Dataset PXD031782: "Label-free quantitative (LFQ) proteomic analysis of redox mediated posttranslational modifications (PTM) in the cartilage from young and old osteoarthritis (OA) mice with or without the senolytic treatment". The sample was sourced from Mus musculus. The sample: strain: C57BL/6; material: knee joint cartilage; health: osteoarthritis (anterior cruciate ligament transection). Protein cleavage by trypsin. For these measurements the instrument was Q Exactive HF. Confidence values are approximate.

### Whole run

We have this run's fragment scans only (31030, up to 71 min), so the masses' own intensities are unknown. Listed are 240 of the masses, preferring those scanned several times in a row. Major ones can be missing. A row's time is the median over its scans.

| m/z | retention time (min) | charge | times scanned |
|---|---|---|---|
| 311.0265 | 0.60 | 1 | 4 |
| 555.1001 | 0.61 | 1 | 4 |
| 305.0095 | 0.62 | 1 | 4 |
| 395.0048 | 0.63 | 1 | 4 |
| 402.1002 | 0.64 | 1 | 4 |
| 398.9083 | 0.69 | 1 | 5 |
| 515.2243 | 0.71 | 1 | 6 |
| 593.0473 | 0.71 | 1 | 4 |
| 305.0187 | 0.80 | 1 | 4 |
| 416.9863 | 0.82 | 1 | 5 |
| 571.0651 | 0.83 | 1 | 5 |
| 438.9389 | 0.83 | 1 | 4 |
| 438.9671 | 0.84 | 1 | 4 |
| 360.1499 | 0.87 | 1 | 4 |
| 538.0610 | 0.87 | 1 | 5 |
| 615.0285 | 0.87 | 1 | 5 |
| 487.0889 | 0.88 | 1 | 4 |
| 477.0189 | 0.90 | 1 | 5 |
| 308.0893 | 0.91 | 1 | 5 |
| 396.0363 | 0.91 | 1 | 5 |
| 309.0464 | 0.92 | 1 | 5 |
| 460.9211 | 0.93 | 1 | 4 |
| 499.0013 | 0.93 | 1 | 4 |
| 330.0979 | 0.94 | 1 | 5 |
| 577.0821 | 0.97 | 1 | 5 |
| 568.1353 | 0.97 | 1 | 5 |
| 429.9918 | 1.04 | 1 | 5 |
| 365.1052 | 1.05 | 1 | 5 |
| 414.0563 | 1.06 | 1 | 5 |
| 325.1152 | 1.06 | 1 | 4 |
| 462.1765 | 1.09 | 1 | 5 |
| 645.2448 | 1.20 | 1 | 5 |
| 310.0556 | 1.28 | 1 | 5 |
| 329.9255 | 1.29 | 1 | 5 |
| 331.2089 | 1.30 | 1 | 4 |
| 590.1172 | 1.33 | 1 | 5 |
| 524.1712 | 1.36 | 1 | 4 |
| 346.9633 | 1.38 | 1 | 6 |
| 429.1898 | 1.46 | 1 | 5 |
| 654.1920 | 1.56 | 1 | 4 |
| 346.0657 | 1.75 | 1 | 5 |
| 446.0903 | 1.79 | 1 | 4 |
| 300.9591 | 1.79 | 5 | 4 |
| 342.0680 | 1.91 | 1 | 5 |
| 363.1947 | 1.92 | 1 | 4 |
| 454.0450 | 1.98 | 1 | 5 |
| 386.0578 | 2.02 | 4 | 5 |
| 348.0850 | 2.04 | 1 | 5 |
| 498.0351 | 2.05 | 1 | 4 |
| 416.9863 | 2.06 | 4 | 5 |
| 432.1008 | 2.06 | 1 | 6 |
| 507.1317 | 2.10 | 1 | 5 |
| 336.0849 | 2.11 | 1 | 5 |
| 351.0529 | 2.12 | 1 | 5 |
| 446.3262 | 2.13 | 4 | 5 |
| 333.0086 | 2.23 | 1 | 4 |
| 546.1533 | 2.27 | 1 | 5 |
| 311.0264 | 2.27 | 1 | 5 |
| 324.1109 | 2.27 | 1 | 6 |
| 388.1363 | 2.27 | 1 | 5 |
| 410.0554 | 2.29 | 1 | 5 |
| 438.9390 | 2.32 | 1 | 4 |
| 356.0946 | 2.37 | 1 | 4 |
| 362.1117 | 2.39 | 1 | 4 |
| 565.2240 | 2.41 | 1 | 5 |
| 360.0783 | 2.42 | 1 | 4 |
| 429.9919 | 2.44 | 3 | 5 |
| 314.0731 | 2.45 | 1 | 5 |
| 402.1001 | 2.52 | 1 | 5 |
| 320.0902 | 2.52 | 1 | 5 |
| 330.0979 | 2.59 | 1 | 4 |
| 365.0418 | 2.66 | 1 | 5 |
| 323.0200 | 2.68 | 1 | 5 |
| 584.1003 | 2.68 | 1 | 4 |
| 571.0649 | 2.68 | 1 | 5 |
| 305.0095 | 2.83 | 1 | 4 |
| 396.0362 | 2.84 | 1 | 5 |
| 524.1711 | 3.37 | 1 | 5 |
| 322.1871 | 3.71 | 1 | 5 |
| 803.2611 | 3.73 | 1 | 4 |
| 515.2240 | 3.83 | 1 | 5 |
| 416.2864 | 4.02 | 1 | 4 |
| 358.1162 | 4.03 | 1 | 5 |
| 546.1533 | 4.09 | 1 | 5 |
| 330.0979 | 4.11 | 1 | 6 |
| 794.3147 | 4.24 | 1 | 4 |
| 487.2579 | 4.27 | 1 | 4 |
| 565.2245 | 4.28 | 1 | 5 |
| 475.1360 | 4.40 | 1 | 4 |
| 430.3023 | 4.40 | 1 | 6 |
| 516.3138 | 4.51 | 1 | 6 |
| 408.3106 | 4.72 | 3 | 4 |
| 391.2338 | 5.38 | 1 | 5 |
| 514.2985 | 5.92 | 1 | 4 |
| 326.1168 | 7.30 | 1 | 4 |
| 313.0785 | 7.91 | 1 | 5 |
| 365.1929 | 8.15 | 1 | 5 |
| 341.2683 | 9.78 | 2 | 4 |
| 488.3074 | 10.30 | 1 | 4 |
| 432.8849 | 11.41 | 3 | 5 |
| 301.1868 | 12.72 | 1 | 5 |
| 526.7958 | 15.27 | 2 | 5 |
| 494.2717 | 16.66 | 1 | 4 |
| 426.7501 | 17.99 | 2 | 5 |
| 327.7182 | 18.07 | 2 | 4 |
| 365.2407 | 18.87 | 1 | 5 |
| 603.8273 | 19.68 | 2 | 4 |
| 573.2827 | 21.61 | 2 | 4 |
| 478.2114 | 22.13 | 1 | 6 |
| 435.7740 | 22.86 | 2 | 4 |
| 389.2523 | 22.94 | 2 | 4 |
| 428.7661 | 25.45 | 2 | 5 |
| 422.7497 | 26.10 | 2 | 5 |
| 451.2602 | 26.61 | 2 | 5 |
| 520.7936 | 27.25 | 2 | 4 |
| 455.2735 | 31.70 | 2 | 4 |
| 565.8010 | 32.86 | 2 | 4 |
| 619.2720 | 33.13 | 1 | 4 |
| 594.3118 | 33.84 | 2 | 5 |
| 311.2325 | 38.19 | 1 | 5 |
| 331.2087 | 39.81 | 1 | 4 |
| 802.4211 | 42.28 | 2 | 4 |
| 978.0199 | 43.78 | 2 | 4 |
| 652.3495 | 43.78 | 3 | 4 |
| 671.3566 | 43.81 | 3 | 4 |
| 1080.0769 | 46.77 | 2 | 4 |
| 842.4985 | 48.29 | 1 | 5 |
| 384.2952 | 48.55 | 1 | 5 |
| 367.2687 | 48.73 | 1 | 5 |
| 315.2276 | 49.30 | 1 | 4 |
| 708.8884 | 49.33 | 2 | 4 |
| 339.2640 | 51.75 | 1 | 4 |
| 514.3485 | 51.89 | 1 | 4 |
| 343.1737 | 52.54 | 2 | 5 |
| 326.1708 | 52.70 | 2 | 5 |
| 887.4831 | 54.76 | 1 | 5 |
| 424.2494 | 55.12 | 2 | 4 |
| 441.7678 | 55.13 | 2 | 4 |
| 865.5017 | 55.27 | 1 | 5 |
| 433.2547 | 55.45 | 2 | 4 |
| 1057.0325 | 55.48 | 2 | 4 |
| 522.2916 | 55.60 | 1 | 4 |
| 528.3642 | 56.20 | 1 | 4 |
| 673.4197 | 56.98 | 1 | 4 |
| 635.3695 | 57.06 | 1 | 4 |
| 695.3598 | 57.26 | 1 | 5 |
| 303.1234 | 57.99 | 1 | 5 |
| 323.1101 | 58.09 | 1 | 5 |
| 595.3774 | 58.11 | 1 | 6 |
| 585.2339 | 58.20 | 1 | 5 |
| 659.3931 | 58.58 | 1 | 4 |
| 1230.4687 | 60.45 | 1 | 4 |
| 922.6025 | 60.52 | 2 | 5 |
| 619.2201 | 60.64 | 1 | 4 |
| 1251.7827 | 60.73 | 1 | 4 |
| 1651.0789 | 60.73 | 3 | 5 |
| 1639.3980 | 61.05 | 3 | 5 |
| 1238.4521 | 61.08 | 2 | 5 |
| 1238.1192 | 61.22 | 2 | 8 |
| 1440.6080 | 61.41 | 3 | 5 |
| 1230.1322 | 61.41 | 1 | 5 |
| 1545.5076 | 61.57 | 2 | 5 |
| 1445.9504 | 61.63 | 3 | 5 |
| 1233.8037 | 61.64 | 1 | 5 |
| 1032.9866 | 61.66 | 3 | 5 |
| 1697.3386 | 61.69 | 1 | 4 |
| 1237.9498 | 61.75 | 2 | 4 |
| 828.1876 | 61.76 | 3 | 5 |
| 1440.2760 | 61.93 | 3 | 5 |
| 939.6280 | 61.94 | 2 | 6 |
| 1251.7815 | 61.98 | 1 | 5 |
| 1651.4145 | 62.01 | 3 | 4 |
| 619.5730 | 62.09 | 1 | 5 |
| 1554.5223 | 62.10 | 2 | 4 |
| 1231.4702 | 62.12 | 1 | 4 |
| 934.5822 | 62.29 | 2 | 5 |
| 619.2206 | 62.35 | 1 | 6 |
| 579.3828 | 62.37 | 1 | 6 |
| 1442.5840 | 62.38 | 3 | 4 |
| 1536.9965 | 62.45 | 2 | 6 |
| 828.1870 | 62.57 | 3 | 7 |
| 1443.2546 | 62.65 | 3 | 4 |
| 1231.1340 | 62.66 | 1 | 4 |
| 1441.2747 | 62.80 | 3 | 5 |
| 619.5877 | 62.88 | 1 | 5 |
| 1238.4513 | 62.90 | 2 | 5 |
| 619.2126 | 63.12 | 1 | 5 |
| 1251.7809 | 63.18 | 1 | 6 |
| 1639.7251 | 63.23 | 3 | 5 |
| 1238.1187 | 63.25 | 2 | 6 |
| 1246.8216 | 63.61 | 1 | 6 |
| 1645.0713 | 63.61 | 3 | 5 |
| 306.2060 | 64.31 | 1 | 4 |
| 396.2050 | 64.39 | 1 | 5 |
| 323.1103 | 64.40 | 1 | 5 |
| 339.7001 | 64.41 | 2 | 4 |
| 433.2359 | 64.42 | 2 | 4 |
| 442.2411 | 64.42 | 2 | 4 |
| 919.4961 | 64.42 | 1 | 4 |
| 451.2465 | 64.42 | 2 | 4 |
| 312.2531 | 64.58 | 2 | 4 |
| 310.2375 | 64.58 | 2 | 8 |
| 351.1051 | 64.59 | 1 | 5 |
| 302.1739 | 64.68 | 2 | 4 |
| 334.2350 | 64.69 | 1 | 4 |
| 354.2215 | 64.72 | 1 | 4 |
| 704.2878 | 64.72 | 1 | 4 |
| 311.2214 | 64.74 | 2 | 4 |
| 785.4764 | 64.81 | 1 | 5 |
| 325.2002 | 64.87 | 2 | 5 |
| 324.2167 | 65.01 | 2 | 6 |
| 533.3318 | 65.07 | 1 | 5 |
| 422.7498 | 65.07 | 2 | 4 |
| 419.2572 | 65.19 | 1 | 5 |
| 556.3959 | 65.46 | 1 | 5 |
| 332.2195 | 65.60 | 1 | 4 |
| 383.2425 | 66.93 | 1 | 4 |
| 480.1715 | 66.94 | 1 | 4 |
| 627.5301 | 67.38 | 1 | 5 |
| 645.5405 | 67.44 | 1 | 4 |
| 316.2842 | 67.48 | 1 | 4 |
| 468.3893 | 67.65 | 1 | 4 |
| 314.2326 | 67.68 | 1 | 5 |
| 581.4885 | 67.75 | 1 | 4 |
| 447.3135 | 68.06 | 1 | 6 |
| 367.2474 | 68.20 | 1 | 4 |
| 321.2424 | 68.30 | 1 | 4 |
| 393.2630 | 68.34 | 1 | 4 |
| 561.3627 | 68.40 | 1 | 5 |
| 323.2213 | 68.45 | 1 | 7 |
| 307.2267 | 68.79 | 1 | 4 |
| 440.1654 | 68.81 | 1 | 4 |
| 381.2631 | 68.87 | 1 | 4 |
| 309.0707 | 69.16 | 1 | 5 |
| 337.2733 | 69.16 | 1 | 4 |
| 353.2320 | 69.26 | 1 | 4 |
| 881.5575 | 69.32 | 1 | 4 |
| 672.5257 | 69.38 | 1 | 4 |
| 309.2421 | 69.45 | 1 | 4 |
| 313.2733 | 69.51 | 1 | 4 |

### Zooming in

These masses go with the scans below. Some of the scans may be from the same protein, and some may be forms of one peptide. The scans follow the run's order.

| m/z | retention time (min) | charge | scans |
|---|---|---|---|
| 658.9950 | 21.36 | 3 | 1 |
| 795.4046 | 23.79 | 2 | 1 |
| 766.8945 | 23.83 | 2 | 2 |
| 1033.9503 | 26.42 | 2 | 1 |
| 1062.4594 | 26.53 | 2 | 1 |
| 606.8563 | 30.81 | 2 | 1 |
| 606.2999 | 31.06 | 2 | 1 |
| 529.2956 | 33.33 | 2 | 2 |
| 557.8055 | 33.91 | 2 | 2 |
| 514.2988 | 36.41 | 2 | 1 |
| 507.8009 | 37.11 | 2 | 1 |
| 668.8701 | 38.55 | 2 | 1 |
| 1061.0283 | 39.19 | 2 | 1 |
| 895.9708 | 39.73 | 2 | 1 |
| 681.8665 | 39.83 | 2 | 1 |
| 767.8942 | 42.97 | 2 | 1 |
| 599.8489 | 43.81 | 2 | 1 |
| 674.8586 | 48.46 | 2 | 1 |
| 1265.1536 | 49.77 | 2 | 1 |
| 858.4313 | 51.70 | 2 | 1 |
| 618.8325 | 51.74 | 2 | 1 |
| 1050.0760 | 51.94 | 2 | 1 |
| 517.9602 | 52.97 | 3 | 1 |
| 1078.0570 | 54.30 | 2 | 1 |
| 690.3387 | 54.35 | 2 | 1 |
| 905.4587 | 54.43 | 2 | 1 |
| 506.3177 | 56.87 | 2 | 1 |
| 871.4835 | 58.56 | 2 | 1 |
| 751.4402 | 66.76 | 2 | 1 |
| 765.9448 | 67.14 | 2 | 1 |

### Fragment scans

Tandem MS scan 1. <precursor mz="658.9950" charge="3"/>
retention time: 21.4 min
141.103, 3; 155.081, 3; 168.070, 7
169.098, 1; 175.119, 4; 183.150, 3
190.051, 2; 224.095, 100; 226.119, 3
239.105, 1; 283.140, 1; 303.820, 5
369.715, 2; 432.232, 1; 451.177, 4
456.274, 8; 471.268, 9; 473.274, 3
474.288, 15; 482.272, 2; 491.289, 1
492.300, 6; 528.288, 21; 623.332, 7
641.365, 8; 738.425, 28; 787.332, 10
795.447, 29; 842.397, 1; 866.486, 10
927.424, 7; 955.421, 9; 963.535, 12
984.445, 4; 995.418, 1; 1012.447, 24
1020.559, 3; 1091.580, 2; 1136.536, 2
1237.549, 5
Candidate sequences:
* NGDRGETGPAGPAGPIGPAGAR (near certain)
Source protein: Collagen alpha-1(I) chain (Col1a1, P11087)
Peak assignments: 175.119 y(1), 471.268 y(5), 528.288 y(6), 641.365 y(7), 738.425 y(8), 369.715 y(8)^2+, 795.447 y(9), 866.486 y(10), 963.535 y(11), 482.272 y(11)^2+, 1020.559 y(12), 623.332 y(15)^2+, 787.332 b(8), 955.421 b(10), 1012.447 b(11), 1237.549 b(14), 995.418 b(11)-NH3, 927.424 a(10), 984.445 a(11), 141.103 internal PA-CO, 155.081 internal GP, 169.098 internal PA, 226.119 internal GPA, 283.140 internal GPAG

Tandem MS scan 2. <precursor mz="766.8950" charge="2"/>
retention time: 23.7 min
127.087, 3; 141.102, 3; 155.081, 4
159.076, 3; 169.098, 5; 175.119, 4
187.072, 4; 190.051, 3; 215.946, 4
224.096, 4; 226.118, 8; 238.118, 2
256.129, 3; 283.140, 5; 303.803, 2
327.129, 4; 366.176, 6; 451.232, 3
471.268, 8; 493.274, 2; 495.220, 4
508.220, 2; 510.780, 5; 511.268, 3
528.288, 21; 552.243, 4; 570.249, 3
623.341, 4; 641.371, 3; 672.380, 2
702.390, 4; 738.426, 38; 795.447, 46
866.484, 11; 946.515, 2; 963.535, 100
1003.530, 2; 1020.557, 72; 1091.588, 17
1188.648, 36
Against scan 1, this peptide measures about 442.19 Da lighter. Shared peaks include that scan's y(6), y(7), y(8), y(9), y(10), y(11), y(12) and y(15)^2+. Moved by the same mass: scan 1's b(11) to 570.249 (b(7) here).
Candidate sequences:
* GETGPAGPAGPIGPAGAR (near certain)
Source protein: Collagen alpha-1(I) chain (Col1a1, P11087)
Peak assignments: 175.119 y(1), 471.268 y(5), 528.288 y(6), 641.371 y(7), 738.426 y(8), 795.447 y(9), 866.484 y(10), 963.535 y(11), 1020.557 y(12), 510.780 y(12)^2+, 1091.588 y(13), 1188.648 y(14), 623.341 y(15)^2+, 187.072 b(2), 570.249 b(7), 511.268 y(6)-NH3, 946.515 y(11)-NH3, 1003.530 y(12)-NH3, 327.129 b(4)-H2O, 495.220 b(6)-H2O, 552.243 b(7)-H2O, 159.076 a(2), 127.087 internal GP-CO, 141.102 internal PA-CO, 155.081 internal GP, 169.098 internal PA, 226.118 internal GPA, 238.118 internal TGP-H2O, 256.129 internal TGP, 283.140 internal GPAG, 451.232 internal PAGPAG, 493.274 internal PAGPIG

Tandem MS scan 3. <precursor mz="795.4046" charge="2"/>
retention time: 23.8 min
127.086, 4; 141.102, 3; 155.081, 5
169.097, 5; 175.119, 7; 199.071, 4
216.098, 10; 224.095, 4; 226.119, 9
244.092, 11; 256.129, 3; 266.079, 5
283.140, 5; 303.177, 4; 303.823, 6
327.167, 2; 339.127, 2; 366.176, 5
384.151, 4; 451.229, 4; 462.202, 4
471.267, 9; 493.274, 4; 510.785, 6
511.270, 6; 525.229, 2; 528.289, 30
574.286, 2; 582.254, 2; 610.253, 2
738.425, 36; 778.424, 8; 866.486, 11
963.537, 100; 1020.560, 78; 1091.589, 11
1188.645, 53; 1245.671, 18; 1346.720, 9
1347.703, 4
Compared with scan 2, this peptide measures about 57.02 Da heavier. Recurring here: scan 2's y(6), y(8), y(10), y(11), y(12), y(12)^2+, y(13) and y(14). Shifted by that mass: scan 2's b(2) to 244.092.
Candidate sequences:
* [Carbamidomethyl]-GETGPAGPAGPIGPAGAR (likely)
* GE[Carbamidomethyl]TGPAGPAGPIGPAGAR (long shot)
Source protein: Collagen alpha-1(I) chain (Col1a1, P11087), if the peptide is right
Peak assignments for the leading candidate: 175.119 y(1), 303.177 y(3), 471.267 y(5), 528.289 y(6), 738.425 y(8), 866.486 y(10), 963.537 y(11), 1020.560 y(12), 510.785 y(12)^2+, 1091.589 y(13), 1188.645 y(14), 1245.671 y(15), 1346.720 y(16), 244.092 b(2), 778.424 y(9)-NH3, 384.151 b(4)-H2O, 216.098 a(2), 127.086 internal GP-CO, 141.102 internal PA-CO, 155.081 internal GP, 169.097 internal PA, 226.119 internal GPA, 256.129 internal TGP, 283.140 internal GPAG, 327.167 internal TGPA, 451.229 internal PAGPAG, 493.274 internal PAGPIG

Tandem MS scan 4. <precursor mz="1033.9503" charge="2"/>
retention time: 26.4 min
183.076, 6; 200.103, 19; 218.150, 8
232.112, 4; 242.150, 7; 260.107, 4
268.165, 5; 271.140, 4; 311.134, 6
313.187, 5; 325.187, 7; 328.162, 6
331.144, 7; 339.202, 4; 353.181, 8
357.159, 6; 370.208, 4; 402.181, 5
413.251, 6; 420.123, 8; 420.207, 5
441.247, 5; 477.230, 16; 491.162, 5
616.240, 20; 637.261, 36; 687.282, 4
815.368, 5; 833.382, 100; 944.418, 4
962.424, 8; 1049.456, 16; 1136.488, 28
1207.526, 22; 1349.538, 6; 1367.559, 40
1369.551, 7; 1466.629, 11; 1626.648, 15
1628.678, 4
Candidate sequences:
* AQAGLC[Carbamidomethyl]VC[Carbamidomethyl]ASSEPVC[Carbamidomethyl]GSDAK (near certain)
Source protein: Serine protease HTRA1 (Htra1, Q9R118)
Peak assignments: 218.150 y(2), 420.207 y(4), 477.230 y(5), 637.261 y(6), 833.382 y(8), 962.424 y(9), 1049.456 y(10), 1136.488 y(11), 1207.526 y(12), 1367.559 y(13), 1466.629 y(14), 1626.648 y(15), 200.103 b(2), 271.140 b(3), 328.162 b(4), 441.247 b(5), 815.368 y(8)-H2O, 944.418 y(9)-H2O, 1349.538 y(13)-H2O, 183.076 b(2)-NH3, 311.134 b(4)-NH3, 413.251 a(5), 232.112 internal C[Carbamidomethyl]V-CO, 242.150 internal AGL, 260.107 internal C[Carbamidomethyl]V, 331.144 internal GLC[Carbamidomethyl], 357.159 internal PVC[Carbamidomethyl], 370.208 internal QAGL, 402.181 internal AGLC[Carbamidomethyl], 616.240 internal PVC[Carbamidomethyl]GSD

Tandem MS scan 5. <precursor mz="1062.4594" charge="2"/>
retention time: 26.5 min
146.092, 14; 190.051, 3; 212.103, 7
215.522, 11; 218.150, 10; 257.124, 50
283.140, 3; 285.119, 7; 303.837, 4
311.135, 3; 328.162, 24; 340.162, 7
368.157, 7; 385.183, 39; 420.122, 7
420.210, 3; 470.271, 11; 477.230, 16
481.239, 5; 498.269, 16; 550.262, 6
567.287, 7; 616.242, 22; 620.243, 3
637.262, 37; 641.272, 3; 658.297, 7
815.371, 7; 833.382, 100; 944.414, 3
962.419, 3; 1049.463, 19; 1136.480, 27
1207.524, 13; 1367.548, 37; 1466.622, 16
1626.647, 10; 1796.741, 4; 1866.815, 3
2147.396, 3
Compared with scan 4, this peptide measures about 57.02 Da heavier. The peaks in common include scan 4's y(8), y(9), y(10), y(11), y(12), y(13), y(14) and y(15). Shifted by that mass: scan 4's b(2) to 257.124, b(3) to 328.162, b(4) to 385.183, b(5) to 498.269.
Candidate sequences:
* [Carbamidomethyl]-AQAGLC[Carbamidomethyl]VC[Carbamidomethyl]ASSEPVC[Carbamidomethyl]GSDAK (likely)
Source protein: Serine protease HTRA1 (Htra1, Q9R118), if the peptide is right
Peak assignments: 218.150 y(2), 420.210 y(4), 477.230 y(5), 637.262 y(6), 833.382 y(8), 962.419 y(9), 1049.463 y(10), 1136.480 y(11), 1207.524 y(12), 1367.548 y(13), 1466.622 y(14), 1626.647 y(15), 1796.741 y(17), 257.124 b(2), 328.162 b(3), 385.183 b(4), 498.269 b(5), 658.297 b(6), 815.371 y(8)-H2O, 944.414 y(9)-H2O, 311.135 b(3)-NH3, 368.157 b(4)-NH3, 481.239 b(5)-NH3, 641.272 b(6)-NH3, 470.271 a(5), 616.242 internal PVC[Carbamidomethyl]GSD

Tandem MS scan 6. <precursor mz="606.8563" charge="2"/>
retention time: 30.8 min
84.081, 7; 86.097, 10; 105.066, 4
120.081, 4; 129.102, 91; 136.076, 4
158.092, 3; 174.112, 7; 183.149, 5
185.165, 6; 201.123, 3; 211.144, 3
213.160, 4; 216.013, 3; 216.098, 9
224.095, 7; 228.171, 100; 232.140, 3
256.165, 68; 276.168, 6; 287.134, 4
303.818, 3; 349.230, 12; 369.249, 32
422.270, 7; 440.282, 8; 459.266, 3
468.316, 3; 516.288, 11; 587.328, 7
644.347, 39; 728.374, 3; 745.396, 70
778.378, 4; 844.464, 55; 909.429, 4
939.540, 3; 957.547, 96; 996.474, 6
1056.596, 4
Candidate sequences:
* [Carbamidomethyl]-VVLVTGAGGGLGR (toss-up)
Source protein: Peroxisomal multifunctional enzyme type 2 (Hsd17b4, P51660), if the peptide is right
Peak assignments: 232.140 y(2), 459.266 y(5), 516.288 y(6), 587.328 y(7), 644.347 y(8), 745.396 y(9), 844.464 y(10), 957.547 y(11), 256.165 b(2), 369.249 b(3), 468.316 b(4), 158.092 y(1)-NH3, 728.374 y(9)-NH3, 939.540 y(11)-H2O, 129.102 a(1), 228.171 a(2), 185.165 internal VL-CO, 201.123 internal VT, 213.160 internal VL, 287.134 internal TGAG, 86.097 immonium L/I

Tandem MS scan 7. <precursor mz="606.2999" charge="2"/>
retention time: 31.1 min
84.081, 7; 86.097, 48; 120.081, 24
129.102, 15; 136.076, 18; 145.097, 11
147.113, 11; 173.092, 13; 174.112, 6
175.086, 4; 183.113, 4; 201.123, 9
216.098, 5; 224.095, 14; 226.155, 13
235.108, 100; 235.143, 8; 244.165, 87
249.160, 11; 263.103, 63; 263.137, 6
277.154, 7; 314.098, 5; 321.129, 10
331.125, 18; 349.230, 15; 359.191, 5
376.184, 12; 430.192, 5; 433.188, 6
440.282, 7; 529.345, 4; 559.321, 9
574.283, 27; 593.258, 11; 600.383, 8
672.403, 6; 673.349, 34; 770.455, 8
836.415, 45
Candidate sequences:
* DFIYVSQDPK (near certain)
Source protein: Trifunctional enzyme subunit beta, mitochondrial (Hadhb, Q99JY0)
Peak assignments: 147.113 y(1), 244.165 y(2), 359.191 y(3), 574.283 y(5), 673.349 y(6), 836.415 y(7), 263.103 b(2), 376.184 b(3), 129.102 y(1)-H2O, 226.155 y(2)-H2O, 235.108 a(2), 216.098 internal SQ, 235.143 internal YV-CO, 249.160 internal IY-CO, 263.137 internal YV, 277.154 internal IY, 331.125 internal SQD, 430.192 internal VSQD, 84.081 immonium K-NH3, 86.097 immonium L/I, 120.081 immonium F, 136.076 immonium Y

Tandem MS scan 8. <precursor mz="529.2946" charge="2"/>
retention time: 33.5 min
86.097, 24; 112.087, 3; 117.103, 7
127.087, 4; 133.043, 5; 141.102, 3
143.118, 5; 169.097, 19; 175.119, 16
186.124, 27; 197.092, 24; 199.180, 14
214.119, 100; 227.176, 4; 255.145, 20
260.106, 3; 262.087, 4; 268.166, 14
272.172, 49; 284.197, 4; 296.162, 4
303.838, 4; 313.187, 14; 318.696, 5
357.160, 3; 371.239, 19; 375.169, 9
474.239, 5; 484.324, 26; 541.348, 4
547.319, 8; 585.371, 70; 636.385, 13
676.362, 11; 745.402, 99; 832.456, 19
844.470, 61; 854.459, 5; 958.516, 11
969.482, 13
Candidate sequences:
* VNVC[Carbamidomethyl]TLVPR (near certain)
Source protein: Neutrophil elastase (Elane, Q3UP87)
Peak assignments: 175.119 y(1), 272.172 y(2), 371.239 y(3), 484.324 y(4), 585.371 y(5), 745.402 y(6), 844.470 y(7), 958.516 y(8), 214.119 b(2), 313.187 b(3), 255.145 y(2)-NH3, 197.092 b(2)-NH3, 296.162 b(3)-NH3, 186.124 a(2), 260.106 internal VC[Carbamidomethyl], 262.087 internal C[Carbamidomethyl]T, 357.160 internal C[Carbamidomethyl]TL-H2O, 375.169 internal C[Carbamidomethyl]TL, 474.239 internal VC[Carbamidomethyl]TL, 86.097 immonium L/I, 112.087 immonium R-NH3, 133.043 immonium C(cam)

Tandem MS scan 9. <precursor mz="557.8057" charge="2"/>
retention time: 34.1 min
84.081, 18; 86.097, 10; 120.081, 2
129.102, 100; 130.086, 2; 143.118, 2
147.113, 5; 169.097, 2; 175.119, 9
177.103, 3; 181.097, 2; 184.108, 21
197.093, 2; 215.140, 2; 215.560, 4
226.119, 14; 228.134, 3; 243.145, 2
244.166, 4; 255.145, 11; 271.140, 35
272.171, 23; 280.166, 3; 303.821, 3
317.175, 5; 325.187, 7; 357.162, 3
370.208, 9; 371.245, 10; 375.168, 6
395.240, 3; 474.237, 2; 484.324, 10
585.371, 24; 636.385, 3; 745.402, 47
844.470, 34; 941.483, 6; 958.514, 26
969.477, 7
Relative to scan 8, this peptide measures about 57.02 Da heavier. The peaks in common include that scan's y(1), y(2), y(4), y(5), y(6), y(7) and y(8). Shifted by that mass: that scan's b(2) to 271.140, b(3) to 370.208.
Candidate sequences:
* [Carbamidomethyl]-VNVC[Carbamidomethyl]TLVPR (very likely)
Source protein: Neutrophil elastase (Elane, Q3UP87)
Peak assignments: 175.119 y(1), 272.171 y(2), 484.324 y(4), 585.371 y(5), 745.402 y(6), 844.470 y(7), 958.514 y(8), 271.140 b(2), 370.208 b(3), 255.145 y(2)-NH3, 941.483 y(8)-NH3, 129.102 a(1), 243.145 a(2), 215.140 internal TL, 357.162 internal C[Carbamidomethyl]TL-H2O, 375.168 internal C[Carbamidomethyl]TL, 474.237 internal VC[Carbamidomethyl]TL, 86.097 immonium L/I

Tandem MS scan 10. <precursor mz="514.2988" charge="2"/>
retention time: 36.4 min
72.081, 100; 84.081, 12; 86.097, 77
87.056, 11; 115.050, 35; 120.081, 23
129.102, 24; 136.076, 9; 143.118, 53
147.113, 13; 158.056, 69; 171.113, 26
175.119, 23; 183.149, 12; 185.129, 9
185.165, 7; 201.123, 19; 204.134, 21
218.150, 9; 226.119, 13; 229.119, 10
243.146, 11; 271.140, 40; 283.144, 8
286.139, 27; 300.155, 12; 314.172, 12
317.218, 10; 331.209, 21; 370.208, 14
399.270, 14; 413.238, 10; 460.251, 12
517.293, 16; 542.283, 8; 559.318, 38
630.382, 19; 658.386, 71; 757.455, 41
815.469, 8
Candidate sequences:
* [Carbamyl]-NIVVVEGVR (very likely)
Source protein: Trifunctional enzyme subunit beta, mitochondrial (Hadhb, Q99JY0)
Peak assignments: 175.119 y(1), 331.209 y(3), 460.251 y(4), 559.318 y(5), 658.386 y(6), 757.455 y(7), 158.056 b(1), 271.140 b(2), 370.208 b(3), 243.146 a(2), 201.123 internal VE-CO, 229.119 internal VE, 286.139 internal VEG, 72.081 immonium V, 86.097 immonium L/I, 87.056 immonium N

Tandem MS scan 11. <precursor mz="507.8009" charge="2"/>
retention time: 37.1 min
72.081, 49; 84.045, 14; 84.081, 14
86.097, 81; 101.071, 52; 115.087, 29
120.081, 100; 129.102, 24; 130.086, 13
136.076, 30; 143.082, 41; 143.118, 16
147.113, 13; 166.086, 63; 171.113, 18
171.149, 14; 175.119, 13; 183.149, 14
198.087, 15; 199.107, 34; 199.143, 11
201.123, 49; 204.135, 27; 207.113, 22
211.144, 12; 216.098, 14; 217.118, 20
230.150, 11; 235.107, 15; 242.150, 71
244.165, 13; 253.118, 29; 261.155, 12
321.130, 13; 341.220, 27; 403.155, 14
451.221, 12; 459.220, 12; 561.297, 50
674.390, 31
Candidate sequences:
* [Carbamyl]-VVVLGSGGVGK (very likely)
Source protein: Ras-related protein Rap-2c (Rap2c, Q8BU31) (or a close relative)
Peak assignments: 147.113 y(1), 204.135 y(2), 561.297 y(7), 674.390 y(8), 143.082 b(1), 242.150 b(2), 341.220 b(3), 129.102 y(1)-H2O, 130.086 y(1)-NH3, 115.087 a(1), 72.081 immonium V, 84.081 immonium K-NH3, 86.097 immonium L/I

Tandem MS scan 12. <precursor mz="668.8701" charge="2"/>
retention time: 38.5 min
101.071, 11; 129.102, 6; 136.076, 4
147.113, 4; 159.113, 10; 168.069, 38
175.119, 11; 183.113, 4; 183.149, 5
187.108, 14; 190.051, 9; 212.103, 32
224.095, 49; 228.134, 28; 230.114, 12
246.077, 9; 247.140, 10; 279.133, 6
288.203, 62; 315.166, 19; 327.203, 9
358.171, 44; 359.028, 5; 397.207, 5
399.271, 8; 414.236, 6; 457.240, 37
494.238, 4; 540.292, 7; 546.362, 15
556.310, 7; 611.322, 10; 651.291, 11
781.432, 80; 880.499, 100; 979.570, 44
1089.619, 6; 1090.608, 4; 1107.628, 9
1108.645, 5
Candidate sequences:
* [Carbamyl]-SVQVVLGAHDLR (very likely)
Source protein: Neutrophil elastase (Elane, Q3UP87)
Peak assignments: 175.119 y(1), 288.203 y(2), 540.292 y(4), 611.322 y(5), 781.432 y(7), 880.499 y(8), 979.570 y(9), 1107.628 y(10), 230.114 b(2), 358.171 b(3), 457.240 b(4), 556.310 b(5), 1089.619 y(10)-H2O, 1090.608 y(10)-NH3, 212.103 b(2)-H2O, 228.134 internal VQ, 327.203 internal VQV, 101.071 immonium Q

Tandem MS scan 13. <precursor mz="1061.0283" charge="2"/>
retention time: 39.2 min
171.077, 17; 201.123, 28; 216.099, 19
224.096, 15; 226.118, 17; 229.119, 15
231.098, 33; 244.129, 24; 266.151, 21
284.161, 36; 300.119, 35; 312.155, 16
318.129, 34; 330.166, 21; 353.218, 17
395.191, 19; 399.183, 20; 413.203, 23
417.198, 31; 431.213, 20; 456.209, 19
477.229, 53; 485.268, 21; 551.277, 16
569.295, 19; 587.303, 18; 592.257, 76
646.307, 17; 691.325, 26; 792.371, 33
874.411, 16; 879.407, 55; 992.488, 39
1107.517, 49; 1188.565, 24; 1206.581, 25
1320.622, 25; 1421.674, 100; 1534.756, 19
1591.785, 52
Candidate sequences:
* ISTEVGITNVDLSTVDKDQS (near certain)
Source protein: Dolichyl-diphosphooligosaccharide--protein glycosyltransferase subunit 2 (Rpn2, Q9DBG6)
Peak assignments: 477.229 y(4), 592.257 y(5), 691.325 y(6), 792.371 y(7), 879.407 y(8), 992.488 y(9), 1107.517 y(10), 1206.581 y(11), 1320.622 y(12), 1421.674 y(13), 1534.756 y(14), 1591.785 y(15), 201.123 b(2), 431.213 b(4), 587.303 b(6), 216.099 y(2)-H2O, 1188.565 y(11)-H2O, 284.161 b(3)-H2O, 413.203 b(4)-H2O, 569.295 b(6)-H2O, 229.119 internal EV, 231.098 internal TE, 244.129 internal DK, 300.119 internal STE-H2O, 312.155 internal TEV-H2O, 318.129 internal STE, 330.166 internal TEV, 417.198 internal STEV

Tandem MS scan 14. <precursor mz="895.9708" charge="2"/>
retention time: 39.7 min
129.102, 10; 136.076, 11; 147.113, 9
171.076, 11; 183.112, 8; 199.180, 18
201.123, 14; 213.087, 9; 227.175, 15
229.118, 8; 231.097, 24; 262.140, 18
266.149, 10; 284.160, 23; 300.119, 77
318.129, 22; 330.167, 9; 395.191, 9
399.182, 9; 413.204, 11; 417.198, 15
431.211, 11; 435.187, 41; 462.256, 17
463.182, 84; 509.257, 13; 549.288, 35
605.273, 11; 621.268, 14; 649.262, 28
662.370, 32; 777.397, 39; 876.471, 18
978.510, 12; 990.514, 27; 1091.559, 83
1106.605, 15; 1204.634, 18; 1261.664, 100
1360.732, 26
Relative to scan 13, the neutral mass is about 330.11 Da lighter. The peaks in common include that scan's b(2) and b(4). Moved by the same mass: scan 13's y(4) to 147.113 (y(1) here), y(5) to 262.140 (y(2) here), y(7) to 462.256 (y(4) here), y(8) to 549.288 (y(5) here), y(9) to 662.370 (y(6) here).
Candidate sequences:
* ISTEVGITNVDLSTVDK (near certain)
Source protein: Dolichyl-diphosphooligosaccharide--protein glycosyltransferase subunit 2 (Rpn2, Q9DBG6)
Peak assignments: 147.113 y(1), 262.140 y(2), 462.256 y(4), 549.288 y(5), 662.370 y(6), 777.397 y(7), 876.471 y(8), 990.514 y(9), 1091.559 y(10), 1204.634 y(11), 1261.664 y(12), 1360.732 y(13), 201.123 b(2), 431.211 b(4), 129.102 y(1)-H2O, 183.112 b(2)-H2O, 284.160 b(3)-H2O, 413.204 b(4)-H2O, 213.087 internal TE-H2O, 229.118 internal EV, 231.097 internal TE, 300.119 internal STE-H2O, 318.129 internal STE, 330.167 internal TEV, 417.198 internal STEV

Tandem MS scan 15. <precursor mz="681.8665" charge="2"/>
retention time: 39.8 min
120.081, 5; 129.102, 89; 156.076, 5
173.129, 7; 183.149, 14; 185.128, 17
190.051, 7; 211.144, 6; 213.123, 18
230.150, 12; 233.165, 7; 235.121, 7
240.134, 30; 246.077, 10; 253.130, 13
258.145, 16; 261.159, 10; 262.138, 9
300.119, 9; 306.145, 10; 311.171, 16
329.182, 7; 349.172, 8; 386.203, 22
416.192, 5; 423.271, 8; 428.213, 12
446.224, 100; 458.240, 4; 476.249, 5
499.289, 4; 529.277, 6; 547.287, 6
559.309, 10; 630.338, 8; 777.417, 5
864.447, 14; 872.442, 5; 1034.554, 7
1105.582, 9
Candidate sequences:
* [Carbamidomethyl]-VTAGISFAIPSDK (likely)
Source protein: Serine protease HTRA1 (Htra1, Q9R118), if the peptide is right
Peak assignments: 262.138 y(2), 349.172 y(3), 446.224 y(4), 559.309 y(5), 777.417 y(7), 864.447 y(8), 1034.554 y(10), 1105.582 y(11), 258.145 b(2), 329.182 b(3), 386.203 b(4), 499.289 b(5), 428.213 y(4)-H2O, 240.134 b(2)-H2O, 311.171 b(3)-H2O, 129.102 a(1), 230.150 a(2), 183.149 internal IP-CO, 185.128 internal AI, 211.144 internal IP, 300.119 internal PSD, 306.145 internal SFA, 120.081 immonium F

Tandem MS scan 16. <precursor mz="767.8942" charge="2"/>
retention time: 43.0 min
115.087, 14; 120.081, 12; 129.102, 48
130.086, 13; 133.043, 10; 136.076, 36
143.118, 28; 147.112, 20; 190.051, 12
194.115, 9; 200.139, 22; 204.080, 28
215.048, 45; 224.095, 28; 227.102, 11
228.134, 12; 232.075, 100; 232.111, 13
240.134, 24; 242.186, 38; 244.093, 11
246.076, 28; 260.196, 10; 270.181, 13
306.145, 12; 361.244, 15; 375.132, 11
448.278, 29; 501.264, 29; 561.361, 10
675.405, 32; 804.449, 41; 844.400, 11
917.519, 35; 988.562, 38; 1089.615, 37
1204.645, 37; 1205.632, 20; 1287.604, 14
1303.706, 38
Candidate sequences:
* AC[Carbamidomethyl]VDTALENLSTLK (near certain)
Source protein: Fatty acid synthase (Fasn, P19096)
Peak assignments: 147.112 y(1), 260.196 y(2), 361.244 y(3), 448.278 y(4), 561.361 y(5), 675.405 y(6), 804.449 y(7), 917.519 y(8), 988.562 y(9), 1089.615 y(10), 1204.645 y(11), 1303.706 y(12), 232.075 b(2), 129.102 y(1)-H2O, 130.086 y(1)-NH3, 242.186 y(2)-H2O, 204.080 a(2), 200.139 internal NL-CO, 228.134 internal NL, 244.093 internal EN, 375.132 internal C[Carbamidomethyl]VD, 133.043 immonium C(cam)

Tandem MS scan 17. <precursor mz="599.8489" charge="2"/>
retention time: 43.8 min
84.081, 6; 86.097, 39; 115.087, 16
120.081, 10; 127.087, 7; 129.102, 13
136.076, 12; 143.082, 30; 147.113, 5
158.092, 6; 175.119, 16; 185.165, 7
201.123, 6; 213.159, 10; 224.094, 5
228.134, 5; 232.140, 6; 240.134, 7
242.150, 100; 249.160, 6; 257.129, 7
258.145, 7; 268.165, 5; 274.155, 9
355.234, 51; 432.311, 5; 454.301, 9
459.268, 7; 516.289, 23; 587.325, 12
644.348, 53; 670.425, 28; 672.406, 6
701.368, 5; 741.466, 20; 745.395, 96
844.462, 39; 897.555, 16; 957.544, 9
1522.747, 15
Candidate sequences:
* [Carbamyl]-VVLVTGAGGGLGR (very likely)
Source protein: Peroxisomal multifunctional enzyme type 2 (Hsd17b4, P51660)
Peak assignments: 175.119 y(1), 232.140 y(2), 459.268 y(5), 516.289 y(6), 587.325 y(7), 644.348 y(8), 745.395 y(9), 844.462 y(10), 957.544 y(11), 143.082 b(1), 242.150 b(2), 355.234 b(3), 454.301 b(4), 158.092 y(1)-NH3, 115.087 a(1), 185.165 internal VL-CO, 201.123 internal VT, 213.159 internal VL, 228.134 internal GGL, 240.134 internal VTG-H2O, 258.145 internal VTG, 86.097 immonium L/I

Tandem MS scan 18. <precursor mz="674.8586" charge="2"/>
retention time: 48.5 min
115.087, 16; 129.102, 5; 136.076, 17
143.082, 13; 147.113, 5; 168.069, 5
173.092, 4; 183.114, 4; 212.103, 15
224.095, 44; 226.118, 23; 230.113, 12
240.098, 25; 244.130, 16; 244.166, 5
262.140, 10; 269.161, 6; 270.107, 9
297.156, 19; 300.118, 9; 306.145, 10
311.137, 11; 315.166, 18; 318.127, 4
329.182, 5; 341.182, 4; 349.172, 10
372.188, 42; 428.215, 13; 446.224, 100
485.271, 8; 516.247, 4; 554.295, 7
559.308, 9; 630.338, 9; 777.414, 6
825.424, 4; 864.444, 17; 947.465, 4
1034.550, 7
Candidate sequences:
* [Carbamyl]-VTAGISFAIPSDK (very likely)
Source protein: Serine protease HTRA1 (Htra1, Q9R118)
Peak assignments: 147.113 y(1), 262.140 y(2), 349.172 y(3), 446.224 y(4), 559.308 y(5), 777.414 y(7), 864.444 y(8), 1034.550 y(10), 143.082 b(1), 244.130 b(2), 315.166 b(3), 372.188 b(4), 485.271 b(5), 129.102 y(1)-H2O, 428.215 y(4)-H2O, 226.118 b(2)-H2O, 297.156 b(3)-H2O, 554.295 b(6)-H2O, 115.087 a(1), 173.092 internal TA, 212.103 internal TAG-H2O, 230.113 internal TAG, 300.118 internal PSD, 306.145 internal SFA, 329.182 internal AGIS

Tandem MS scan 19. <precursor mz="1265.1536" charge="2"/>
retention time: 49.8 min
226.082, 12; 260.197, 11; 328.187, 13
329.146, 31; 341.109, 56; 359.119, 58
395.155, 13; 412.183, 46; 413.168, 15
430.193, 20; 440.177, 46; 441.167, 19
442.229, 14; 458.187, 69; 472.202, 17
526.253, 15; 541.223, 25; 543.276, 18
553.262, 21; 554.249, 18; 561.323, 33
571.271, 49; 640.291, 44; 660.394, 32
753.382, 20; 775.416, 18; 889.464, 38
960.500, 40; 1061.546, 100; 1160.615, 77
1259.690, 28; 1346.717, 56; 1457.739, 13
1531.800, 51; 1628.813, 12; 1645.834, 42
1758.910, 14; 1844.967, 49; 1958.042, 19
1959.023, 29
Candidate sequences:
* ENDVIISINGQSVVTANDVSDVIK (near certain)
Source protein: Serine protease HTRA1 (Htra1, Q9R118)
Peak assignments: 260.197 y(2), 561.323 y(5), 660.394 y(6), 775.416 y(7), 889.464 y(8), 960.500 y(9), 1061.546 y(10), 1160.615 y(11), 1259.690 y(12), 1346.717 y(13), 1531.800 y(15), 1645.834 y(16), 1758.910 y(17), 1959.023 y(19), 359.119 b(3), 458.187 b(4), 571.271 b(5), 1457.739 y(14)-NH3, 1628.813 y(16)-NH3, 226.082 b(2)-H2O, 341.109 b(3)-H2O, 440.177 b(4)-H2O, 441.167 b(4)-NH3, 553.262 b(5)-H2O, 554.249 b(5)-NH3, 753.382 b(7)-H2O, 430.193 a(4), 543.276 a(5), 328.187 internal DVI, 329.146 internal NDV, 442.229 internal NDVI

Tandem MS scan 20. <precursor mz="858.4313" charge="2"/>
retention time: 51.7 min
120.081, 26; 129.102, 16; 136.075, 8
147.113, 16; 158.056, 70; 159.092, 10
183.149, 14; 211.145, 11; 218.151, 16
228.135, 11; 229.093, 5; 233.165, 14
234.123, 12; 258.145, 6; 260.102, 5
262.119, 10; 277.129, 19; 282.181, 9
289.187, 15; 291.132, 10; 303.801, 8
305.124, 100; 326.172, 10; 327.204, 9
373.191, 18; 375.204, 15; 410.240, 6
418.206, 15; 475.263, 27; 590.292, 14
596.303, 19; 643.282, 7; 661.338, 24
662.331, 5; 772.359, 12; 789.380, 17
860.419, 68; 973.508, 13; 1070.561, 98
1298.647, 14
Candidate sequences:
* [Carbamyl]-NFINNPLAQADWAAK (very likely)
Source protein: Myosin-9 (Myh9, Q8VDD5)
Peak assignments: 147.113 y(1), 218.151 y(2), 289.187 y(3), 475.263 y(4), 590.292 y(5), 860.419 y(8), 973.508 y(9), 1070.561 y(10), 1298.647 y(12), 158.056 b(1), 305.124 b(2), 418.206 b(3), 129.102 y(1)-H2O, 772.359 y(7)-NH3, 277.129 a(2), 183.149 internal PL-CO, 211.145 internal PL, 228.135 internal IN, 229.093 internal NN, 282.181 internal PLA, 375.204 internal FIN, 410.240 internal PLAQ, 596.303 internal PLAQAD, 120.081 immonium F, 159.092 immonium W

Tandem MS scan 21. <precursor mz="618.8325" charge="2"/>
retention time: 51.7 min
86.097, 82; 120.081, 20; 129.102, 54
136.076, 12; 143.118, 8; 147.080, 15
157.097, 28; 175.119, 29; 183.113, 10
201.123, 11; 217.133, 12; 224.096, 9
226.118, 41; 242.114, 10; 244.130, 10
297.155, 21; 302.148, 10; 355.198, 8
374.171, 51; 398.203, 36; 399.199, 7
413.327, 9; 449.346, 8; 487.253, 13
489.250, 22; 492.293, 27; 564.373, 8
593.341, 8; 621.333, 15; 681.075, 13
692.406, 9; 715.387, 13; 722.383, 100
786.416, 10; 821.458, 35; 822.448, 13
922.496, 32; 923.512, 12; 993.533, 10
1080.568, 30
Candidate sequences:
* [Carbamyl]-LSATVTEAFVR (very likely)
Source protein: Valine--tRNA ligase (Vars1, Q9Z1Q9)
Peak assignments: 175.119 y(1), 492.293 y(4), 621.333 y(5), 722.383 y(6), 821.458 y(7), 922.496 y(8), 993.533 y(9), 1080.568 y(10), 157.097 b(1), 244.130 b(2), 226.118 b(2)-H2O, 297.155 b(3)-H2O, 398.203 b(4)-H2O, 129.102 a(1), 183.113 internal TV-H2O, 201.123 internal TV, 86.097 immonium L/I, 120.081 immonium F

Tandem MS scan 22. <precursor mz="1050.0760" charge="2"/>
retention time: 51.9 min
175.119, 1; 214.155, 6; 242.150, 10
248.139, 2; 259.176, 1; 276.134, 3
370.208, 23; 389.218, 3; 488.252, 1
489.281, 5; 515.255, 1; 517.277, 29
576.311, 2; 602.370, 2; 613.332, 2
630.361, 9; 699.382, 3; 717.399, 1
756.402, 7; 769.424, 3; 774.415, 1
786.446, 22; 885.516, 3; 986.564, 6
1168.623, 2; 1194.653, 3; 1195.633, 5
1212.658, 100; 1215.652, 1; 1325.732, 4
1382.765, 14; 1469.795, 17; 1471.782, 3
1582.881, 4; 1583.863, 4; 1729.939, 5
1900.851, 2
Candidate sequences:
* [Carbamidomethyl]-IAQFLSGIPETVPLSTVNR (likely)
Source protein: 3-ketoacyl-CoA thiolase A, peroxisomal (Acaa1a, Q921H8) (or a close relative), if the peptide is right
Peak assignments: 175.119 y(1), 489.281 y(4), 576.311 y(5), 786.446 y(7), 885.516 y(8), 986.564 y(9), 1212.658 y(11), 1325.732 y(12), 1382.765 y(13), 1469.795 y(14), 1582.881 y(15), 1729.939 y(16), 242.150 b(2), 370.208 b(3), 517.277 b(4), 630.361 b(5), 717.399 b(6), 774.415 b(7), 769.424 y(7)-NH3, 1194.653 y(11)-H2O, 1195.633 y(11)-NH3, 613.332 b(5)-NH3, 699.382 b(6)-H2O, 756.402 b(7)-H2O, 214.155 a(2), 602.370 a(5), 248.139 internal QF-CO, 276.134 internal QF, 389.218 internal QFL

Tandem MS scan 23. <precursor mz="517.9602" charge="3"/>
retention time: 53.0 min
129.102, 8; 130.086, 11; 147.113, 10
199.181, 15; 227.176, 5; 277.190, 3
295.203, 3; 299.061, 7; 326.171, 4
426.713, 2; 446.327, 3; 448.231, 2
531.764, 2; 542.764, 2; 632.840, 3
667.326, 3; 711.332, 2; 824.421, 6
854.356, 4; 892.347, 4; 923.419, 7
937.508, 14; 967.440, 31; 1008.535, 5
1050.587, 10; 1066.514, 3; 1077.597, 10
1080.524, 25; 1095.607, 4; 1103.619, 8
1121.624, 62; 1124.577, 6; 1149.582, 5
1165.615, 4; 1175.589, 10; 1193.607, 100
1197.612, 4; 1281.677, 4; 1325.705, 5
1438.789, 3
Candidate sequences: no confident match

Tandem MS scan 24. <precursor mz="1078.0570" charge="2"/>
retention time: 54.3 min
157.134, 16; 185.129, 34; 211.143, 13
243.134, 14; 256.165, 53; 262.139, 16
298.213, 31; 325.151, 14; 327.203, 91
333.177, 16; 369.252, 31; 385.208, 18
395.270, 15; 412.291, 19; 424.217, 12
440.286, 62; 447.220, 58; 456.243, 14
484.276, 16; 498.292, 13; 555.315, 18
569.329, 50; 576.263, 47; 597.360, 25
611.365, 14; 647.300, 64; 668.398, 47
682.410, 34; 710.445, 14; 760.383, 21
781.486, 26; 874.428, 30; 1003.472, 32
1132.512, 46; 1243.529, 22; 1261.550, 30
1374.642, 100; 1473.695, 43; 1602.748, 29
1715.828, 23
Candidate sequences:
* IAIAALEVLEEENLAENADK (near certain)
Source protein: Ornithine aminotransferase, mitochondrial (Oat, P29758)
Peak assignments: 262.139 y(2), 333.177 y(3), 447.220 y(4), 576.263 y(5), 647.300 y(6), 760.383 y(7), 874.428 y(8), 1003.472 y(9), 1132.512 y(10), 1261.550 y(11), 1374.642 y(12), 1473.695 y(13), 1602.748 y(14), 1715.828 y(15), 185.129 b(2), 298.213 b(3), 369.252 b(4), 440.286 b(5), 682.410 b(7), 781.486 b(8), 1243.529 y(11)-H2O, 157.134 a(2), 412.291 a(5), 243.134 internal LE, 256.165 internal AIA, 327.203 internal AIAA, 385.208 internal AALE

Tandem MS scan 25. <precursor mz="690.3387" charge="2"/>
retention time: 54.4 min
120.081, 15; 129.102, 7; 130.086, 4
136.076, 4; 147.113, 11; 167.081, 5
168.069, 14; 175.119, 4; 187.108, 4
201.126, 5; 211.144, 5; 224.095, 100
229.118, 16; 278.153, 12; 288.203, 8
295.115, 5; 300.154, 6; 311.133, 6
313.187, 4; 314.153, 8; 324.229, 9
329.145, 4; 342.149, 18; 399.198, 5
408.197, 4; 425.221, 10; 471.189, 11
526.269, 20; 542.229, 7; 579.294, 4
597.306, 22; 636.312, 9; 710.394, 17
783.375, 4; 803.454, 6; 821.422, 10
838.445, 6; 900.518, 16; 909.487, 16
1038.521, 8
Candidate sequences:
* [Gln->pyro-Glu]-QMVEAQLATFMK (near certain)
Source protein: Protein S100-A9 (S100a9, P31725)
Peak assignments: 147.113 y(1), 278.153 y(2), 425.221 y(3), 526.269 y(4), 597.306 y(5), 710.394 y(6), 838.445 y(7), 909.487 y(8), 1038.521 y(9), 342.149 b(3), 471.189 b(4), 542.229 b(5), 783.375 b(7), 129.102 y(1)-H2O, 130.086 y(1)-NH3, 408.197 y(3)-NH3, 579.294 y(5)-H2O, 821.422 y(7)-NH3, 314.153 a(3), 229.118 internal VE, 300.154 internal VEA, 311.133 internal EAQ-H2O, 313.187 internal AQL, 329.145 internal EAQ, 120.081 immonium F

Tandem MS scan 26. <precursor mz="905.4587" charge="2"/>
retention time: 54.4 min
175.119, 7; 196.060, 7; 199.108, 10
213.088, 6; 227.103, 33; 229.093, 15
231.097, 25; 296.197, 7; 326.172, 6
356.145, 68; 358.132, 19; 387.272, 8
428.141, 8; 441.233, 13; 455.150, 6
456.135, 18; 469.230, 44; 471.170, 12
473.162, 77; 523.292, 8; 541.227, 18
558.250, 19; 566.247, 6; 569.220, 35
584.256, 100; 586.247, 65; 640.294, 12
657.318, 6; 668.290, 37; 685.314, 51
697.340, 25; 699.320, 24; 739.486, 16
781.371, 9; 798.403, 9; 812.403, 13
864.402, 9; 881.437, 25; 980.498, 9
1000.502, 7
Candidate sequences:
* [Carbamidomethyl]-GNEDIVITVIPEEIDP (likely)
Source protein: Serine protease HTRA1 (Htra1, Q9R118), if the peptide is right
Peak assignments: 231.097 y(2), 699.320 y(6), 812.403 y(7), 229.093 b(2), 358.132 b(3), 473.162 b(4), 586.247 b(5), 685.314 b(6), 798.403 b(7), 213.088 y(2)-H2O, 326.172 y(3)-H2O, 584.256 y(5)-H2O, 455.150 b(4)-H2O, 456.135 b(4)-NH3, 569.220 b(5)-NH3, 668.290 b(6)-NH3, 781.371 b(7)-NH3, 881.437 b(8)-H2O, 980.498 b(9)-H2O, 558.250 a(5), 657.318 a(6), 199.108 internal PE-CO, 227.103 internal PE, 356.145 internal PEE, 469.230 internal IPEE

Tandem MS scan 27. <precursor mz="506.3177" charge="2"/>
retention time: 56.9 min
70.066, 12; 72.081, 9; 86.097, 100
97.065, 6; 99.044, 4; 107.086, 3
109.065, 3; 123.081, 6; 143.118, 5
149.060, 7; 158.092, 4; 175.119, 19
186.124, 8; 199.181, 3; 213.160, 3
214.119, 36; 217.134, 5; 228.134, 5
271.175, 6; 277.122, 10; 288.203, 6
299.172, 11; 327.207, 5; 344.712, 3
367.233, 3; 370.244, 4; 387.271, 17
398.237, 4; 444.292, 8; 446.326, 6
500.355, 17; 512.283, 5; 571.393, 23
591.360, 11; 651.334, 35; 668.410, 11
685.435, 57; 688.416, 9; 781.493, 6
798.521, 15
Candidate sequences:
* [Carbamyl]-GLLNAIVIR (very likely)
Source protein: Ornithine aminotransferase, mitochondrial (Oat, P29758)
Peak assignments: 175.119 y(1), 288.203 y(2), 387.271 y(3), 500.355 y(4), 571.393 y(5), 685.435 y(6), 798.521 y(7), 214.119 b(2), 327.207 b(3), 512.283 b(5), 158.092 y(1)-NH3, 271.175 y(2)-NH3, 370.244 y(3)-NH3, 668.410 y(6)-NH3, 781.493 y(7)-NH3, 186.124 a(2), 213.160 internal IV, 228.134 internal LN, 299.172 internal LNA, 398.237 internal NAIV, 72.081 immonium V, 86.097 immonium L/I

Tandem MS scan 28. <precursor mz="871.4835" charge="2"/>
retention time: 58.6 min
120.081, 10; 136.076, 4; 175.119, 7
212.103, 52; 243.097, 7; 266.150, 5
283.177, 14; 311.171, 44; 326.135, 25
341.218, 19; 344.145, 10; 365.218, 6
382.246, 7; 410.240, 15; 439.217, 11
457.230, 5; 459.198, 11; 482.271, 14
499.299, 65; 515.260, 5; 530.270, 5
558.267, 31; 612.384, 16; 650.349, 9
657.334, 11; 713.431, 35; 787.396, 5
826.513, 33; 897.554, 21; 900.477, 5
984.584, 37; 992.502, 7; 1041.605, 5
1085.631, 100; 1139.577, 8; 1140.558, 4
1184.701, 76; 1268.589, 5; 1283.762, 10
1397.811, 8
Candidate sequences:
* [Carbamyl]-GFPNVVTSAITLPNIR (very likely)
Source protein: Proteoglycan 4 (Prg4, Q9JM99)
Peak assignments: 175.119 y(1), 499.299 y(4), 612.384 y(5), 713.431 y(6), 826.513 y(7), 897.554 y(8), 984.584 y(9), 1085.631 y(10), 1184.701 y(11), 1283.762 y(12), 1397.811 y(13), 459.198 b(4), 558.267 b(5), 657.334 b(6), 482.271 y(4)-NH3, 530.270 a(5), 212.103 internal PN, 311.171 internal PNV, 410.240 internal PNVV, 120.081 immonium F

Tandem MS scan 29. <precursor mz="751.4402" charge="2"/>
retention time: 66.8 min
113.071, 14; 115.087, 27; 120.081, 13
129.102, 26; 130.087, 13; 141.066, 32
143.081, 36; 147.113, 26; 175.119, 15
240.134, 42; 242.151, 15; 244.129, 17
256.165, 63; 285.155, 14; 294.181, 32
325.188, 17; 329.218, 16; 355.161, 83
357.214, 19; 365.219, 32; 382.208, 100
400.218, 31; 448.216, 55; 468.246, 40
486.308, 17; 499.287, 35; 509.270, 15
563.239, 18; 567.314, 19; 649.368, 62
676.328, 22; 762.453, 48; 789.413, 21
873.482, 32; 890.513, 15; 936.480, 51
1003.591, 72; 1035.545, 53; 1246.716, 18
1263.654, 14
Candidate sequences:
* [Carbamyl]-VISGVLQLGNIAFK (very likely)
Source protein: Myosin-9 (Myh9, Q8VDD5)
Peak assignments: 147.113 y(1), 294.181 y(2), 365.219 y(3), 649.368 y(6), 762.453 y(7), 890.513 y(8), 1003.591 y(9), 1246.716 y(12), 143.081 b(1), 256.165 b(2), 400.218 b(4), 499.287 b(5), 129.102 y(1)-H2O, 130.087 y(1)-NH3, 873.482 y(8)-NH3, 325.188 b(3)-H2O, 382.208 b(4)-H2O, 115.087 a(1), 242.151 internal LQ, 244.129 internal SGV, 285.155 internal LGN, 357.214 internal ISGV, 120.081 immonium F

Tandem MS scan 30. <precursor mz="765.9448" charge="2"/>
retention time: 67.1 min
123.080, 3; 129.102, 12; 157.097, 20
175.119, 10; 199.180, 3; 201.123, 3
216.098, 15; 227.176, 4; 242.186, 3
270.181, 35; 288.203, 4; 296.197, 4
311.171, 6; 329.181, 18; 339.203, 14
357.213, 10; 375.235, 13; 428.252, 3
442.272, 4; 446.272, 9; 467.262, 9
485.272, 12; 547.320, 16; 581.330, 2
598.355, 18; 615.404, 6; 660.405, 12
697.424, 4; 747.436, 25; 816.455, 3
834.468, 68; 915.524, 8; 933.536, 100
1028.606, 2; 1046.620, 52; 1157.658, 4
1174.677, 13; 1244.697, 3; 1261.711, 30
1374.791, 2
Candidate sequences:
* [Carbamyl]-LISQIVSSITASLR (likely)
Source protein: Tubulin alpha-1B chain (Tuba1b, P05213) (or a close relative), if the peptide is right
Peak assignments: 175.119 y(1), 288.203 y(2), 375.235 y(3), 446.272 y(4), 547.320 y(5), 660.405 y(6), 747.436 y(7), 834.468 y(8), 933.536 y(9), 1046.620 y(10), 1174.677 y(11), 1261.711 y(12), 1374.791 y(13), 157.097 b(1), 270.181 b(2), 357.213 b(3), 485.272 b(4), 598.355 b(5), 697.424 b(6), 816.455 y(8)-H2O, 915.524 y(9)-H2O, 1028.606 y(10)-H2O, 1157.658 y(11)-NH3, 339.203 b(3)-H2O, 467.262 b(4)-H2O, 581.330 b(5)-NH3, 129.102 a(1), 242.186 a(2), 201.123 internal IS, 216.098 internal SQ, 311.171 internal ISQ-H2O, 329.181 internal ISQ, 428.252 internal SQIV

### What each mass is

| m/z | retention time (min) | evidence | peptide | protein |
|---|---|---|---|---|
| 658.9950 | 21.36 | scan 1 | NGDRGETGPAGPAGPIGPAGAR | Col1a1 |
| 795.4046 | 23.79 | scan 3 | [Carbamidomethyl]-GETGPAGPAGPIGPAGAR (uncertain) | Col1a1, if the peptide is right |
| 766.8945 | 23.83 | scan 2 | GETGPAGPAGPIGPAGAR | Col1a1 |
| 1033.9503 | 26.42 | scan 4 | AQAGLC[Carbamidomethyl]VC[Carbamidomethyl]ASSEPVC[Carbamidomethyl]GSDAK | Htra1 |
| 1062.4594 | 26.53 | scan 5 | [Carbamidomethyl]-AQAGLC[Carbamidomethyl]VC[Carbamidomethyl]ASSEPVC[Carbamidomethyl]GSDAK (uncertain) | Htra1, if the peptide is right |
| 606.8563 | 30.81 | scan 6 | [Carbamidomethyl]-VVLVTGAGGGLGR (uncertain) | Hsd17b4, if the peptide is right |
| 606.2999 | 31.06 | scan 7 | DFIYVSQDPK | Hadhb |
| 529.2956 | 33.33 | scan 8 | VNVC[Carbamidomethyl]TLVPR | Elane |
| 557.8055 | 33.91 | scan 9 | [Carbamidomethyl]-VNVC[Carbamidomethyl]TLVPR | Elane |
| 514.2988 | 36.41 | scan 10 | [Carbamyl]-NIVVVEGVR | Hadhb |
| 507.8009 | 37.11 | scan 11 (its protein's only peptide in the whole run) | [Carbamyl]-VVVLGSGGVGK | Rap2c (or a close relative) (rests on one peptide) |
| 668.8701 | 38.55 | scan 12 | [Carbamyl]-SVQVVLGAHDLR | Elane |
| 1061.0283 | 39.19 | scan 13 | ISTEVGITNVDLSTVDKDQS | Rpn2 |
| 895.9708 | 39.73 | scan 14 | ISTEVGITNVDLSTVDK | Rpn2 |
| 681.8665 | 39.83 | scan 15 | [Carbamidomethyl]-VTAGISFAIPSDK (uncertain) | Htra1, if the peptide is right |
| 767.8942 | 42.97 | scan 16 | AC[Carbamidomethyl]VDTALENLSTLK | Fasn |
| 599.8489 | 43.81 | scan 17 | [Carbamyl]-VVLVTGAGGGLGR | Hsd17b4 |
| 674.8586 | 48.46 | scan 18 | [Carbamyl]-VTAGISFAIPSDK | Htra1 |
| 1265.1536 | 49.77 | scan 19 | ENDVIISINGQSVVTANDVSDVIK | Htra1 |
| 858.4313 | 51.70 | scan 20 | [Carbamyl]-NFINNPLAQADWAAK | Myh9 |
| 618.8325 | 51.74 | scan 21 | [Carbamyl]-LSATVTEAFVR | Vars1 |
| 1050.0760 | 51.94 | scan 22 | [Carbamidomethyl]-IAQFLSGIPETVPLSTVNR (uncertain) | Acaa1a (or a close relative), if the peptide is right |
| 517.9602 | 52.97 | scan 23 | no label | - |
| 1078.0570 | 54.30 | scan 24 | IAIAALEVLEEENLAENADK | Oat |
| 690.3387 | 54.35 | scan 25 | [Gln->pyro-Glu]-QMVEAQLATFMK | S100a9 |
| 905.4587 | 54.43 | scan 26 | [Carbamidomethyl]-GNEDIVITVIPEEIDP (uncertain) | Htra1, if the peptide is right |
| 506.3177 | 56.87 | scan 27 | [Carbamyl]-GLLNAIVIR | Oat |
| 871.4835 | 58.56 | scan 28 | [Carbamyl]-GFPNVVTSAITLPNIR | Prg4 |
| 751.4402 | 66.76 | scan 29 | [Carbamyl]-VISGVLQLGNIAFK | Myh9 |
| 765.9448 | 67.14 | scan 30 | [Carbamyl]-LISQIVSSITASLR (uncertain) | Tuba1b (or a close relative), if the peptide is right |

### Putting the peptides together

- Scans 1 and 2: 2 peptides of Collagen alpha-1(I) chain (Col1a1, P11087). These scans cover residues 1052-1073 of its 1453 residues. Scan 3 may belong here too.
- Scans 4, 18 and 19: 3 peptides of Serine protease HTRA1 (Htra1, Q9R118). These scans cover residues 105-124, 347-359 and 430-453 of its 480 residues. Scans 5, 15 and 26 may belong here too.
- Scans 7 and 10: 2 peptides of Trifunctional enzyme subunit beta, mitochondrial (Hadhb, Q99JY0). These scans cover residues 54-62 and 340-349 of its 475 residues.
- Scans 8, 9 and 12: 2 peptides of Neutrophil elastase (Elane, Q3UP87). These scans cover residues 78-89 and 184-192 of its 265 residues.
- Scans 13 and 14: 2 peptides of Dolichyl-diphosphooligosaccharide--protein glycosyltransferase subunit 2 (Rpn2, Q9DBG6). These scans cover residues 369-388 of its 631 residues.
- Scans 20 and 29: 2 peptides of Myosin-9 (Myh9, Q8VDD5). These scans cover residues 15-29 and 342-355 of its 1960 residues.
- Scans 24 and 27: 2 peptides of Ornithine aminotransferase, mitochondrial (Oat, P29758). These scans cover residues 332-351 and 375-383 of its 439 residues.